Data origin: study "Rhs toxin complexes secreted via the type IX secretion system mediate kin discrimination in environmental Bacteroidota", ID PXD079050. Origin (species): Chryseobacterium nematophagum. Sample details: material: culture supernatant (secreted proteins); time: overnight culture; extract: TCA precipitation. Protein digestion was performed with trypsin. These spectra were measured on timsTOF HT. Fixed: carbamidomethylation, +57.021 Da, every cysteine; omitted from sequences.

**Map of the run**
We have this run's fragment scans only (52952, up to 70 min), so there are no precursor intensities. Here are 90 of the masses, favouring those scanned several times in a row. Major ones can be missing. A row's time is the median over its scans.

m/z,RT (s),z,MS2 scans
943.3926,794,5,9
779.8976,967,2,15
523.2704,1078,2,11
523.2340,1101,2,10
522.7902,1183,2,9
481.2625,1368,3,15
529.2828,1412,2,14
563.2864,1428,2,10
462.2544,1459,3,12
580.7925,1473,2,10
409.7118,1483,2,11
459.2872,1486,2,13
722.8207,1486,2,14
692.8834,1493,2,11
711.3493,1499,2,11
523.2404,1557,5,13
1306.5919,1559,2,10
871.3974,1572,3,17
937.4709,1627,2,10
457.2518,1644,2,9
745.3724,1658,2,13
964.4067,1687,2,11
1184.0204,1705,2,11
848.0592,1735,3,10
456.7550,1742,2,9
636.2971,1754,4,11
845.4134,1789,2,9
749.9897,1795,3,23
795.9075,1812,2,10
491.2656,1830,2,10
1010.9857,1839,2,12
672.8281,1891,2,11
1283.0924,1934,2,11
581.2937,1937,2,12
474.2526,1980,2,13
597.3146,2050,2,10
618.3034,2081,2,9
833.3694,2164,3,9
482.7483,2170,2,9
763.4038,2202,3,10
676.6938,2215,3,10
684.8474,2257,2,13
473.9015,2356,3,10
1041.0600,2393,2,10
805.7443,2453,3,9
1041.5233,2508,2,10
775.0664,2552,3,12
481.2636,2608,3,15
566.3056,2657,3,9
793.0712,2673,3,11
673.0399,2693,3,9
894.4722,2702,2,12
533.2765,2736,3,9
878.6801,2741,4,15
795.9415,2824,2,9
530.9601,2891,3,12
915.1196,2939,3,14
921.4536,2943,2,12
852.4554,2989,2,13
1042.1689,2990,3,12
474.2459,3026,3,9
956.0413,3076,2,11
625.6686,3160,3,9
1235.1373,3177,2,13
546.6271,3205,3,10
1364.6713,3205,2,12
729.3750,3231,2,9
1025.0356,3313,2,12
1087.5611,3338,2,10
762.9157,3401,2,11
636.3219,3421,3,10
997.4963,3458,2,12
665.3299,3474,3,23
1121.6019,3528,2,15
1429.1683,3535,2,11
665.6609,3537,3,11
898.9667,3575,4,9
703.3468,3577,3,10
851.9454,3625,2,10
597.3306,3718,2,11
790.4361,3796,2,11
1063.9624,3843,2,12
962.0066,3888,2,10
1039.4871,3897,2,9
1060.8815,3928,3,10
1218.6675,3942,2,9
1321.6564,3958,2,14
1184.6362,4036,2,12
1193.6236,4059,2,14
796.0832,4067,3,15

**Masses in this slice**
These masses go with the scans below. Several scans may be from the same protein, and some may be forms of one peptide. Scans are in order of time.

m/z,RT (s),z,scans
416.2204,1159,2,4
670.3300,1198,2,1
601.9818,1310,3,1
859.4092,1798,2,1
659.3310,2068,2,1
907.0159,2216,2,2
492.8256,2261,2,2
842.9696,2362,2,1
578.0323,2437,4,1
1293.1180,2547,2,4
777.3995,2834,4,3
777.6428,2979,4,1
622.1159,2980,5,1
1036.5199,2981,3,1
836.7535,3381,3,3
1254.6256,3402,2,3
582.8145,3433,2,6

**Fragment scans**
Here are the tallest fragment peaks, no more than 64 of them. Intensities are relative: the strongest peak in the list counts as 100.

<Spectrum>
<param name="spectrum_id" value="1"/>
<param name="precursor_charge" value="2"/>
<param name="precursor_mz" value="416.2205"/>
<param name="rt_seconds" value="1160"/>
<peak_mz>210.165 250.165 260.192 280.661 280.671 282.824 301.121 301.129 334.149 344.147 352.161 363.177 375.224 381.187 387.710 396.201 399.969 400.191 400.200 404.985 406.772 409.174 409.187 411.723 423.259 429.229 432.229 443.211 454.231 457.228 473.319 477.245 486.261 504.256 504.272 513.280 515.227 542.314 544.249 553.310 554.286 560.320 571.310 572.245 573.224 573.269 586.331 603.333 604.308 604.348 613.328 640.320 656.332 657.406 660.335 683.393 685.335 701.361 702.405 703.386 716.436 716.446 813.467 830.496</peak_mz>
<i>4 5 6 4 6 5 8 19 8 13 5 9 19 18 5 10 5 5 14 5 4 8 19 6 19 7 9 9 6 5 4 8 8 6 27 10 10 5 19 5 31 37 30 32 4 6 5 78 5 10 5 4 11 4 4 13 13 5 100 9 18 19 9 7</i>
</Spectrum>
Assignment: GDVHYIK
Confidence in the match: probable
Not ruled out: -
Protein: Gamma carbonic anhydrase family protein (D1631_16095, A0A3M7L8T8)
Annotation:
y2	260.192
y3	423.259
y4	560.320
y4++	280.661
y6++	387.710
b4	409.187
b5	572.245
b6	685.335
a4	381.187
a5	544.249

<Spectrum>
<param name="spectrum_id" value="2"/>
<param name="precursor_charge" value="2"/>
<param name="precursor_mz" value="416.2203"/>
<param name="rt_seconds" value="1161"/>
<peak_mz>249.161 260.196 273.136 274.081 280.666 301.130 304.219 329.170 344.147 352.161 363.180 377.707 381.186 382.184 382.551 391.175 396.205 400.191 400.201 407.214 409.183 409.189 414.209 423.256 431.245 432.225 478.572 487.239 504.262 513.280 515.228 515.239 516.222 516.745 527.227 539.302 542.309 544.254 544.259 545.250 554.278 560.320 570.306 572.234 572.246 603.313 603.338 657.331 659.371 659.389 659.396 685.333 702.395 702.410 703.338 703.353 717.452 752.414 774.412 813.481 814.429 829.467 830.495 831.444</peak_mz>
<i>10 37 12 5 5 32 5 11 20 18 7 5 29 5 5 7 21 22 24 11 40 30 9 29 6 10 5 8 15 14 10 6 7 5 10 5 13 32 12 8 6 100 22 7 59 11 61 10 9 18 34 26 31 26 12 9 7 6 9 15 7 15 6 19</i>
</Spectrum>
Same precursor as scan 1 and at about the same time. The peaks in common include that scan's b4, b5, b6, y2, y3, y4 and y4++.
Assignment: GDVHYIK
Confidence in the match: confident
Not ruled out: -
Protein: Gamma carbonic anhydrase family protein (D1631_16095, A0A3M7L8T8)
Annotation:
y2	260.196
y3	423.256
y4	560.320
y4++	280.666
y5	659.389
y6	774.412
b4	409.183
b5	572.246
b6	685.333
y4-H2O	542.309
b4-H2O	391.175
a4	381.186
a5	544.254
a6	657.331
parent-H2O++	407.214
internal DVH	352.161
internal VHYI	513.280
internal DVHY	515.228

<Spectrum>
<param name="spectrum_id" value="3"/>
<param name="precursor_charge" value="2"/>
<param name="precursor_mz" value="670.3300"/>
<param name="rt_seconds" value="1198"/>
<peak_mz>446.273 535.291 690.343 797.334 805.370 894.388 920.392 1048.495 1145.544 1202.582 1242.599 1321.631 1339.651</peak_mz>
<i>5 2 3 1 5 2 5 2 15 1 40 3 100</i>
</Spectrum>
Assignment: unassigned

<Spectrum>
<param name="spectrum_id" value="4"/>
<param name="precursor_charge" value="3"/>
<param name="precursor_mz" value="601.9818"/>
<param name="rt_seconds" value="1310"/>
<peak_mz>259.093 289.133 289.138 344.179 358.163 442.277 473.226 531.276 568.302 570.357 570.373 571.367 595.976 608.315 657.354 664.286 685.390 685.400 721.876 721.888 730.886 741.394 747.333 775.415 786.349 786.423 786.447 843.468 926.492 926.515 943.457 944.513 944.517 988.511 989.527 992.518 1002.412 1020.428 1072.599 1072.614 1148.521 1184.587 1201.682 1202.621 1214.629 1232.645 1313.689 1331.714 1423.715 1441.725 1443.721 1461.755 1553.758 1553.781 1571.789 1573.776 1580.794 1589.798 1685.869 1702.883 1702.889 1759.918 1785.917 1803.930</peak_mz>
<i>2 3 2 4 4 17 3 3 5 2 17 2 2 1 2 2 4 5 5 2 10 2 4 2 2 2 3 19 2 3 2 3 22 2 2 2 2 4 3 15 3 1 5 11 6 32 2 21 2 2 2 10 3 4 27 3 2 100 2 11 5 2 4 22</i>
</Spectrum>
Assignment: TIEEVCKTGTDKPAVR
Confidence in the match: confident
Not ruled out: -
Protein: Superoxide dismutase (D1632_03205, A0A3M7LE33)
Annotation:
y4	442.277
y5	570.373
y6	685.400
y7	786.447
y8	843.468
y9	944.517
y10	1072.614
y11	1232.645
y12	1331.714
y13++	730.886
y14	1589.798
y15	1702.883
y15+++	568.302
b3	344.179
b4	473.226
y9-H2O	926.515
y11-H2O	1214.629
y11-NH3++	608.315
y12-H2O++	657.354
y13-NH3	1443.721
y13-H2O++	721.876
y14-H2O	1571.789
y15-NH3	1685.869
b8-H2O	943.457
parent-H2O+++	595.976
parent	1803.930
internal EE	259.093
internal CK	289.133
internal EEV	358.163

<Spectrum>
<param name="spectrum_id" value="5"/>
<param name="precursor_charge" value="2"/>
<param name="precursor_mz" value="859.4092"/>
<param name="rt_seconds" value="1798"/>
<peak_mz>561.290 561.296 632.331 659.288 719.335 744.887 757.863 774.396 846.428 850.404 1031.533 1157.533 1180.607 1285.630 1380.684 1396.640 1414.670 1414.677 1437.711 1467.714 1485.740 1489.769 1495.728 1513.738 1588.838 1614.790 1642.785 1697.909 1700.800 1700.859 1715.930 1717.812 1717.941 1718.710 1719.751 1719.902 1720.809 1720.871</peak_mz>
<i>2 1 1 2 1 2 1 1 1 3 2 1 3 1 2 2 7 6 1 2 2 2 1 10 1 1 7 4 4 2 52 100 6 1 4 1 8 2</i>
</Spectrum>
Assignment: YSSWYKENVKEVEG
Confidence in the match: confident
Not ruled out: -
Protein: Gamma carbonic anhydrase family protein (D1631_16095, A0A3M7L8T8)
Annotation:
y5	561.290
y7	774.396
y9	1031.533
y11	1380.684
y12	1467.714
b9	1157.533
b10	1285.630
b11	1414.670
b12	1513.738
b13	1642.785
b12-H2O	1495.728
a12	1485.740
a13	1614.790
parent-H2O++	850.404
parent	1717.812

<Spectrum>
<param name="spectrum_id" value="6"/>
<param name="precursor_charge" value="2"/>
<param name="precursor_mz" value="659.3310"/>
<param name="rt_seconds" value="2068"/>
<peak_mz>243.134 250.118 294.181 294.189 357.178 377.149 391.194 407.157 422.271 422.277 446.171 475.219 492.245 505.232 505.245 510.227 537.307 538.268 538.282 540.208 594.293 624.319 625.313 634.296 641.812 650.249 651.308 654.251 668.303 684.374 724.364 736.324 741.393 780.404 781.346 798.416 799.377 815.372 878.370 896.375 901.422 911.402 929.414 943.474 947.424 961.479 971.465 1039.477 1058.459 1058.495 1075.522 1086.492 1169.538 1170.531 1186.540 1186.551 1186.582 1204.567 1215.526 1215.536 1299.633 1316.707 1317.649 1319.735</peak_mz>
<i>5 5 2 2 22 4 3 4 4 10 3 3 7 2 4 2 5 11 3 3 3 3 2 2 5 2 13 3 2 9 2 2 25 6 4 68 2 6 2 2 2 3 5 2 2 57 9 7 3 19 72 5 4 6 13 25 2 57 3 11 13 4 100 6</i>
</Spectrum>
Assignment: IENYGGFDKFK
Confidence in the match: confident
Not ruled out: -
Protein: Superoxide dismutase (D1632_03205, A0A3M7LE33)
Annotation:
y2	294.181
y3	422.277
y4	537.307
y5	684.374
y6	741.393
y7	798.416
y8	961.479
y9	1075.522
y9++	538.268
y10	1204.567
b2	243.134
b3	357.178
b7	781.346
b8	896.375
y6-NH3	724.364
y7-H2O	780.404
y7-NH3++	391.194
y8-H2O	943.474
y9-NH3	1058.495
y10-H2O	1186.551
b8-H2O	878.370
parent	1317.649
internal GGFD	377.149
internal ENY	407.157

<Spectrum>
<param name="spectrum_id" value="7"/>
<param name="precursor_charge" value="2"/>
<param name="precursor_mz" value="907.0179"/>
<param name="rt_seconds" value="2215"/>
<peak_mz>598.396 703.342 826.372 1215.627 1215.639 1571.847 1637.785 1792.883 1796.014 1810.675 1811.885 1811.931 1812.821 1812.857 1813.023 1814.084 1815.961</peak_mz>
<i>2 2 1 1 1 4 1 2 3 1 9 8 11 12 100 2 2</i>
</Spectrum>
Assignment: KIKDISAQLLEGEVNR
Confidence in the match: possible
Not ruled out: -
Protein: Gamma carbonic anhydrase family protein (D1631_16095, A0A3M7L8T8), if the peptide is right
Annotation:
y6	703.342
y11	1215.627
y14	1571.847
b5	598.396
parent	1813.023

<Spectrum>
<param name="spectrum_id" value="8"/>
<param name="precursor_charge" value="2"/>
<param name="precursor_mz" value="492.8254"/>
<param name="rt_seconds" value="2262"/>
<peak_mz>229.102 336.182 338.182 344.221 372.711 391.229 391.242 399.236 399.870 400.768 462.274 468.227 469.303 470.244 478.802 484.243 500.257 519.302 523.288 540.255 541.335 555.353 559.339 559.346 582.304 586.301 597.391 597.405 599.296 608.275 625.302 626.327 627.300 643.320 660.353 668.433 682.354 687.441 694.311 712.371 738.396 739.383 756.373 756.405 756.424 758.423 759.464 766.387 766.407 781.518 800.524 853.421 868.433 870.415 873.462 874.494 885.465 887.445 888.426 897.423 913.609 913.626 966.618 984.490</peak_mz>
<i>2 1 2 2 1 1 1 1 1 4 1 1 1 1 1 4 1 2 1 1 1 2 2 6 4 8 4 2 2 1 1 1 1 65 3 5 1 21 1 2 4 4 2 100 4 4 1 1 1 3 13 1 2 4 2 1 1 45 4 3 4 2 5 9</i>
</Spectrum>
Assignment: ALIKELLGK
Confidence in the match: confident
Not ruled out: -
Protein: Gamma carbonic anhydrase family protein (D1631_16095, A0A3M7L8T8)
Annotation:
y5	559.346
y6	687.441
y6++	344.221
y7	800.524
y7++	400.768
y8	913.609
b5	555.353
b6	668.433
b7	781.518
y5-H2O	541.335

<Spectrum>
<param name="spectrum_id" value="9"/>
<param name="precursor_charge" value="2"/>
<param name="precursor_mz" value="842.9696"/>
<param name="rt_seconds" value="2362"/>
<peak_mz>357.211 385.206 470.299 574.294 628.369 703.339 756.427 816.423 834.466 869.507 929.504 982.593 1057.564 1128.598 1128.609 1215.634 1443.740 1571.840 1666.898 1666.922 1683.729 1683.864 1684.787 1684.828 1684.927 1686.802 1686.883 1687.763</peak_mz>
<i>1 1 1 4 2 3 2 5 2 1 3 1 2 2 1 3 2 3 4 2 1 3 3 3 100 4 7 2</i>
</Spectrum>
Assignment: IKDISAQLLEGEVNR
Confidence in the match: confident
Not ruled out: -
Protein: Gamma carbonic anhydrase family protein (D1631_16095, A0A3M7L8T8)
Annotation:
y5	574.294
y6	703.339
y7	816.423
y8	929.504
y9	1057.564
y10	1128.598
y11	1215.634
y13	1443.740
y14	1571.840
b3	357.211
b4	470.299
b6	628.369
b7	756.427
b8	869.507
b9	982.593
parent	1684.927

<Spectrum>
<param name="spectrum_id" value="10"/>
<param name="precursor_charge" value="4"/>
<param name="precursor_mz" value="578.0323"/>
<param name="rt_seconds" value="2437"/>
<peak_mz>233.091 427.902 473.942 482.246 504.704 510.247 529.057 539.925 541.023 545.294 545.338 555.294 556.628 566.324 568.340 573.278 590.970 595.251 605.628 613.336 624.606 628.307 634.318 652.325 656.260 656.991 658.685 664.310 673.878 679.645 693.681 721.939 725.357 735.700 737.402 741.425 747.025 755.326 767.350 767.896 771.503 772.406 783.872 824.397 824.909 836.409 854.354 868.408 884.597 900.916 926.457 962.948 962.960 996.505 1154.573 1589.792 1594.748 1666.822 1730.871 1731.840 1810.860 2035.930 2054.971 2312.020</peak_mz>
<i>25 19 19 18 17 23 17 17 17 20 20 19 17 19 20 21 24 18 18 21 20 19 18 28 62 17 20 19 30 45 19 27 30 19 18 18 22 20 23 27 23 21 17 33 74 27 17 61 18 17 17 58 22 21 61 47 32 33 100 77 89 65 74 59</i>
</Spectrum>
Assignment: AAIENYGGFDKFKTDFSEAAK
Confidence in the match: probable
Not ruled out: -
Protein: Superoxide dismutase (D1632_03205, A0A3M7LE33)
Annotation:
y6	652.325
y7	767.350
y8	868.408
y9	996.505
y15++	824.397
y16	1810.860
y17++	962.960
y6-H2O	634.318
y18-H2O	2035.930

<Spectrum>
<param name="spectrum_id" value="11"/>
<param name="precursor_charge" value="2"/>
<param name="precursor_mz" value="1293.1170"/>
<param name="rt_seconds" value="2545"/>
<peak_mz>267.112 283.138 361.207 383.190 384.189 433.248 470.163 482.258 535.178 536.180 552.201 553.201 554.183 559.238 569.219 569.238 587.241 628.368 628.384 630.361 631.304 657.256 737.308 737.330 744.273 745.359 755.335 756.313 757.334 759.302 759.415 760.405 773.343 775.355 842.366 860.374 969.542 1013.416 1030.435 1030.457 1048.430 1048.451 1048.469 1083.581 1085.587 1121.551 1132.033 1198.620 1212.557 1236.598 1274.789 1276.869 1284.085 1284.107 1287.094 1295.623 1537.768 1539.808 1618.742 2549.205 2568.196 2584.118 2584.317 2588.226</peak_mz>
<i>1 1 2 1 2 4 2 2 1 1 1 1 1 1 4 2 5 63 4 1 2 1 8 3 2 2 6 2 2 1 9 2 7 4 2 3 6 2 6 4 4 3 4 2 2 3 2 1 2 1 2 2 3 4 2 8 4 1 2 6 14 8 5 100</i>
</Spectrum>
Assignment: NNDGSVSVSSTPNQDNPLMPVADVK
Confidence in the match: probable
Not ruled out: -
Protein: Superoxide dismutase (D1632_03205, A0A3M7LE33)
Annotation:
y3	361.207
y6	628.368
y7	759.415
y9	969.542
y10	1083.581
y11	1198.620
y14	1537.768
y22++	1121.551
b6	587.241
b8	773.343
b9	860.374
b11	1048.451
b5-H2O	470.163
b6-H2O	569.238
b7-NH3	657.256
b8-H2O	755.335
b8-NH3	756.313
b9-H2O	842.366
b11-H2O	1030.435
parent-H2O++	1284.107
internal PVAD	383.190
internal PVADV	482.258

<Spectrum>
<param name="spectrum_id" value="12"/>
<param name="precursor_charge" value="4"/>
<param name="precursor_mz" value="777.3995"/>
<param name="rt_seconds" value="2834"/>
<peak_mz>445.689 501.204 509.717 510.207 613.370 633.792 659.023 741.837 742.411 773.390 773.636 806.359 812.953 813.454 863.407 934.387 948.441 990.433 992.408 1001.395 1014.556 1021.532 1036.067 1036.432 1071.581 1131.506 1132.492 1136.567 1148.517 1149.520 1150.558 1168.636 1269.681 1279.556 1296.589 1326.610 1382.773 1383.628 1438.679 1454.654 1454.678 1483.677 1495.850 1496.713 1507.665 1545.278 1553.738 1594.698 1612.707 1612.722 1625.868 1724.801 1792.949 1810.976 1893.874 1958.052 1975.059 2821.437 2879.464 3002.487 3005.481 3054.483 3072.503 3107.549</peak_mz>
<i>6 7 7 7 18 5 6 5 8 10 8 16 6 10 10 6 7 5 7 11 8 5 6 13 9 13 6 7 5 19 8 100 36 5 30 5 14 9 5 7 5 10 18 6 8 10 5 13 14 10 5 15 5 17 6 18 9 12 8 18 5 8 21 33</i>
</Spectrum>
Assignment: NNGGGHFNHTLFWEILTPGGSKEPVGNVK
Confidence in the match: probable
Not ruled out: -
Protein: Superoxide dismutase (D1632_03205, A0A3M7LE33)
Annotation:
y6	613.370
y7	742.411
y10	1014.556
y11	1071.581
y12	1168.636
y13	1269.681
y14	1382.773
y15	1495.850
y16++	812.953
y17	1810.976
y18	1958.052
y19++	1036.067
y26	2821.437
b10	1036.432
b11	1149.520
b12	1296.589
b13++	741.837
b14++	806.359
b15	1724.801
y17-H2O	1792.949
b10-H2O++	509.717
b10-NH3++	510.207
b11-H2O	1131.506
b11-NH3	1132.492
b12-NH3	1279.556
b14-NH3	1594.698
y16++ iso1	813.454

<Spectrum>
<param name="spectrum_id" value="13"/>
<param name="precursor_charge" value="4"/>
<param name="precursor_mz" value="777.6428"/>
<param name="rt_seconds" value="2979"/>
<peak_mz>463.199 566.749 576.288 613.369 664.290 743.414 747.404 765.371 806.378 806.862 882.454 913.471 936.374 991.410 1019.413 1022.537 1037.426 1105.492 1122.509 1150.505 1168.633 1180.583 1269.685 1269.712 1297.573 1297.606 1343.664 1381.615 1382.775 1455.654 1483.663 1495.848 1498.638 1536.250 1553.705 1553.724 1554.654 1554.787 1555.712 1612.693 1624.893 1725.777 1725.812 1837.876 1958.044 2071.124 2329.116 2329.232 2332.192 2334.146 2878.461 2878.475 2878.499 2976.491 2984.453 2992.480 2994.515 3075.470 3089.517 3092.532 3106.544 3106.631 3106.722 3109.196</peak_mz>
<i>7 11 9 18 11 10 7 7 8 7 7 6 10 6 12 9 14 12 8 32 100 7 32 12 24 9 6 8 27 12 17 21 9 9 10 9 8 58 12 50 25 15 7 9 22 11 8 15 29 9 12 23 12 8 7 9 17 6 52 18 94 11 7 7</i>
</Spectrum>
Compared with scan 12, this peptide measures about 0.97 Da heavier. Recurring here: scan 12's y6, y12, y13, y14, y15 and y18. Shifted by that mass: scan 12's b10 to 1037.426, b11 to 1150.505, b12 to 1297.573, b15 to 1725.777.
Assignment: NN[+0.9840]GGGHFNHTLFWEILTPGGSKEPVGNVK
Confidence in the match: likely
Not ruled out: NNGGGHFN[+0.9840]HTLFWEILTPGGSKEPVGNVK - unlikely; N[+0.9840]NGGGHFNHTLFWEILTPGGSKEPVGNVK - unlikely
The doubt is over which residue is modified.
Protein: Superoxide dismutase (D1632_03205, A0A3M7LE33)
Annotation, taking the likeliest candidate:
y6	613.369
y12	1168.633
y13	1269.685
y14	1382.775
y15	1495.848
y16	1624.893
y18	1958.044
y19	2071.124
y27	2878.461
b9	936.374
b10	1037.426
b11	1150.505
b12	1297.573
b13	1483.663
b14	1612.693
b15	1725.777
y28-NH3	2976.491
b10-H2O	1019.413
b11-H2O++	566.749
a11	1122.509
a13	1455.654
internal FWE	463.199

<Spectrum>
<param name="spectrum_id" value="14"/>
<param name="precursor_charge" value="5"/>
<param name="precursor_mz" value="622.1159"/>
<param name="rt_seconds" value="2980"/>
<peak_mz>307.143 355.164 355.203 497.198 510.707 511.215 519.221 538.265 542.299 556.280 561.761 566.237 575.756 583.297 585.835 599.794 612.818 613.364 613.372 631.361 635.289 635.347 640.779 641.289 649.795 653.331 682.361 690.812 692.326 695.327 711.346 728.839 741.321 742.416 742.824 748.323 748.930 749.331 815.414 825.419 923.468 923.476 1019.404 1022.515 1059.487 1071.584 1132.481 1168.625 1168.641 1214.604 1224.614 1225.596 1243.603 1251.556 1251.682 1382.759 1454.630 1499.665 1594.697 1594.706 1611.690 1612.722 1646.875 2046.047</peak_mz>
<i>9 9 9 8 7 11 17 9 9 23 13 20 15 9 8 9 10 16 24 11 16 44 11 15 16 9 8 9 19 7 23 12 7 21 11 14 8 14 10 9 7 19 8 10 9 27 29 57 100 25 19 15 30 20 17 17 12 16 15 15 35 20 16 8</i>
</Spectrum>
Same neutral mass as scan 12, in a different charge state, but 2 min later. Shared peaks include scan 12's y6, y7, y11, y12 and y14.
Assignment: NNGGGHFNHTLFWEILTPGGSKEPVGNVK
Confidence in the match: probable
Not ruled out: -
Protein: Superoxide dismutase (D1632_03205, A0A3M7LE33)
Annotation:
y6	613.364
y7	742.416
y11	1071.584
y12	1168.625
y13++	635.347
y14	1382.759
y16+++	542.299
b14	1611.690
y13-H2O	1251.682
b10-NH3	1019.404
b11-NH3	1132.481
b14-NH3	1594.697

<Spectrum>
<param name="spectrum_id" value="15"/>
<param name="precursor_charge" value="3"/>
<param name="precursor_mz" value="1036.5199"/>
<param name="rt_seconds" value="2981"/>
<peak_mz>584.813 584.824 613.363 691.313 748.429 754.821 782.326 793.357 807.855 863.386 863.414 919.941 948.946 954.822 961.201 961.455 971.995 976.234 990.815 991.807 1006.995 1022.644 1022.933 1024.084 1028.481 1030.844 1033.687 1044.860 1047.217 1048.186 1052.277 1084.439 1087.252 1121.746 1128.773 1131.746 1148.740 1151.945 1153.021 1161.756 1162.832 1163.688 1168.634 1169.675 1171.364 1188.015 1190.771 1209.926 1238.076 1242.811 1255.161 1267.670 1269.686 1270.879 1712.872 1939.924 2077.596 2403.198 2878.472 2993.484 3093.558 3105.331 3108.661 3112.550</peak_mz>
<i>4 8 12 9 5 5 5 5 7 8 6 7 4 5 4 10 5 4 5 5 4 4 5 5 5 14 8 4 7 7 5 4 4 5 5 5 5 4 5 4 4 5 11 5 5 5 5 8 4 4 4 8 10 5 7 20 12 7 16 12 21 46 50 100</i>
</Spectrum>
Compared with scan 12, the neutral mass is about 0.97 Da heavier. Recurring here: scan 12's y6, y12 and y13.
Assignment: NN[+0.9840]GGGHFNHTLFWEILTPGGSKEPVGNVK
Confidence in the match: likely
Not ruled out: N[+0.9840]NGGGHFNHTLFWEILTPGGSKEPVGNVK - unlikely; NNGGGHFN[+0.9840]HTLFWEILTPGGSKEPVGNVK - unlikely
The doubt is over which residue is modified.
Protein: Superoxide dismutase (D1632_03205, A0A3M7LE33)
Annotation, taking the likeliest candidate:
y6	613.363
y12	1168.634
y12++	584.824
y13	1269.686
y15++	748.429
y27	2878.472
y28	2993.484
b15++	863.386
b16++	919.941
b17	1939.924
b17-H2O++	961.455
parent-NH3+++	1030.844

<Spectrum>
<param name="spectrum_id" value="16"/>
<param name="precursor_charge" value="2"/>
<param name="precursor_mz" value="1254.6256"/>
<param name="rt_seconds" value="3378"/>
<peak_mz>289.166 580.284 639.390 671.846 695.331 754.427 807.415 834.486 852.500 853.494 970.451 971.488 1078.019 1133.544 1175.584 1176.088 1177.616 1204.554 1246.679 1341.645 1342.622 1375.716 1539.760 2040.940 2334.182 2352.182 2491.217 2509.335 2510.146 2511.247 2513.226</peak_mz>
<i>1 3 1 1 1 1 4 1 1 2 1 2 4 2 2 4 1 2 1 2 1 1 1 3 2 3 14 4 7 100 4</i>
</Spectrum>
Assignment: GTPVLGLDVWEHAYYLNYQNR
Confidence in the match: probable
Not ruled out: -
Protein: Superoxide dismutase (D1632_03205, A0A3M7LE33)
Annotation:
y2	289.166
y4	580.284
y6	807.415
y8	1133.544
y9	1204.554
y10	1341.645
y16	2040.940
y19++	1175.584
b9	852.500
b13	1375.716
b9-H2O	834.486
y19++ iso1	1176.088

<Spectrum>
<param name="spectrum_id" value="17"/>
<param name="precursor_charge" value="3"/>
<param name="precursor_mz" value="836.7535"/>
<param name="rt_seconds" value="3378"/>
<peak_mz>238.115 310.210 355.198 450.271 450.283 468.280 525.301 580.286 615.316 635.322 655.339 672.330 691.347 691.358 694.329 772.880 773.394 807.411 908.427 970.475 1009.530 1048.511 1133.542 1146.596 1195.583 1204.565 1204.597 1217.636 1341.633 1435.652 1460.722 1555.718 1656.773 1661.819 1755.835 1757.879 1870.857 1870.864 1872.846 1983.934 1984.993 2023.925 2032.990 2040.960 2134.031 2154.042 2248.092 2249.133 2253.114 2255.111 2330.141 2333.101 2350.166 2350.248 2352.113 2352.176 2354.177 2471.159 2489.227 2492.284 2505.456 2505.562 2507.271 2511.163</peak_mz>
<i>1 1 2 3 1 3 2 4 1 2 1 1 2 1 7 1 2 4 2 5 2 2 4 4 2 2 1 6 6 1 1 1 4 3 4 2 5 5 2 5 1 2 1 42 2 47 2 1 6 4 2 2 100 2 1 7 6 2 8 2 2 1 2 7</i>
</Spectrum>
Same neutral mass as scan 16, at another charge and at about the same time. Recurring here: that scan's y4, y6, y8, y9, y10 and y16.
Assignment: GTPVLGLDVWEHAYYLNYQNR
Confidence in the match: confident
Not ruled out: -
Protein: Superoxide dismutase (D1632_03205, A0A3M7LE33)
Annotation:
y4	580.286
y5	694.329
y6	807.411
y7	970.475
y8	1133.542
y9	1204.565
y10	1341.633
y12	1656.773
y13	1755.835
y14	1870.857
y15	1983.934
y16	2040.960
y17	2154.042
y18	2253.114
y19	2350.166
b4	355.198
b5	468.280
b6	525.301
y16-NH3	2023.925
b3-H2O	238.115
b5-H2O	450.271
internal PVL	310.210

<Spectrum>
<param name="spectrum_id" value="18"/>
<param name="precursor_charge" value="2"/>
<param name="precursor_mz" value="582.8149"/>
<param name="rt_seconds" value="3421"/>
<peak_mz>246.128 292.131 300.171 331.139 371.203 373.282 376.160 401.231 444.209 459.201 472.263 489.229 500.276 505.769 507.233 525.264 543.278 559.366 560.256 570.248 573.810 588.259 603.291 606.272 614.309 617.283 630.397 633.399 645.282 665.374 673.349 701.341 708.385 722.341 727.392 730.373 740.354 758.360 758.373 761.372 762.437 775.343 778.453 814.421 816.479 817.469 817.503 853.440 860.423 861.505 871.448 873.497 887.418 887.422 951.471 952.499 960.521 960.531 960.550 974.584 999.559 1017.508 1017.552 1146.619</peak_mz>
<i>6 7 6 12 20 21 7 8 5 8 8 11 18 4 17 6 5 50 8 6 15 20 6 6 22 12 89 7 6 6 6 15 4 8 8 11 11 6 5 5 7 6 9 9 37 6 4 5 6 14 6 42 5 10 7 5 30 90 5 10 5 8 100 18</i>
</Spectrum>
Assignment: FGSGWAWLIK
Confidence in the match: confident
Not ruled out: -
Protein: Superoxide dismutase (D1632_03205, A0A3M7LE33)
Annotation:
y3	373.282
y4	559.366
y5	630.397
y6	816.479
y7	873.497
y8	960.531
y9	1017.552
b3	292.131
b6	606.272
y8-NH3++	472.263
y9-H2O	999.559
y9-H2O++	500.276
b4-H2O	331.139
b6-H2O	588.259
b8-H2O	887.418
parent-H2O++	573.810
internal WL	300.171

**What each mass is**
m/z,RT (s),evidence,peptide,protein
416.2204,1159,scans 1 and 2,GDVHYIK,Gamma carbonic anhydrase family protein (A0A3M7L8T8)
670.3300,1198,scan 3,unknown,-
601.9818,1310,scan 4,TIEEVCKTGTDKPAVR,Superoxide dismutase (A0A3M7LE33)
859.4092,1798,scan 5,YSSWYKENVKEVEG,Gamma carbonic anhydrase family protein (A0A3M7L8T8)
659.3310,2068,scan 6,IENYGGFDKFK,Superoxide dismutase (A0A3M7LE33)
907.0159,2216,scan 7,KIKDISAQLLEGEVNR (uncertain),"Gamma carbonic anhydrase family protein (A0A3M7L8T8), if the peptide is right"
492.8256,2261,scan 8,ALIKELLGK,Gamma carbonic anhydrase family protein (A0A3M7L8T8)
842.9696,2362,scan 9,IKDISAQLLEGEVNR,Gamma carbonic anhydrase family protein (A0A3M7L8T8)
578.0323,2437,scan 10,AAIENYGGFDKFKTDFSEAAK,Superoxide dismutase (A0A3M7LE33)
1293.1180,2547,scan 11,NNDGSVSVSSTPNQDNPLMPVADVK,Superoxide dismutase (A0A3M7LE33)
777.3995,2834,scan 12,NNGGGHFNHTLFWEILTPGGSKEPVGNVK,Superoxide dismutase (A0A3M7LE33)
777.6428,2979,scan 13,NN[+0.9840]GGGHFNHTLFWEILTPGGSKEPVGNVK (site uncertain),Superoxide dismutase (A0A3M7LE33)
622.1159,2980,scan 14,NNGGGHFNHTLFWEILTPGGSKEPVGNVK,Superoxide dismutase (A0A3M7LE33)
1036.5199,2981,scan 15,NN[+0.9840]GGGHFNHTLFWEILTPGGSKEPVGNVK (site uncertain),Superoxide dismutase (A0A3M7LE33)
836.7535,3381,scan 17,GTPVLGLDVWEHAYYLNYQNR,Superoxide dismutase (A0A3M7LE33)
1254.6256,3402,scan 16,GTPVLGLDVWEHAYYLNYQNR,Superoxide dismutase (A0A3M7LE33)
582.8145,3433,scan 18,FGSGWAWLIK,Superoxide dismutase (A0A3M7LE33)

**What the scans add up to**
- Scans 1, 2, 5, 8 and 9: 4 peptides of Gamma carbonic anhydrase family protein (D1631_16095, A0A3M7L8T8). These scans cover residues 2-10, 46-52, 143-157 and 165-178 of its 178 residues. Scan 7 may belong here too.
- Scans 4, 6, 10, 11, 12, 13, 14, 15, 16, 17 and 18: 7 peptides of Superoxide dismutase (D1632_03205, A0A3M7LE33). These scans cover residues 52-117 and 120-175 of its 198 residues.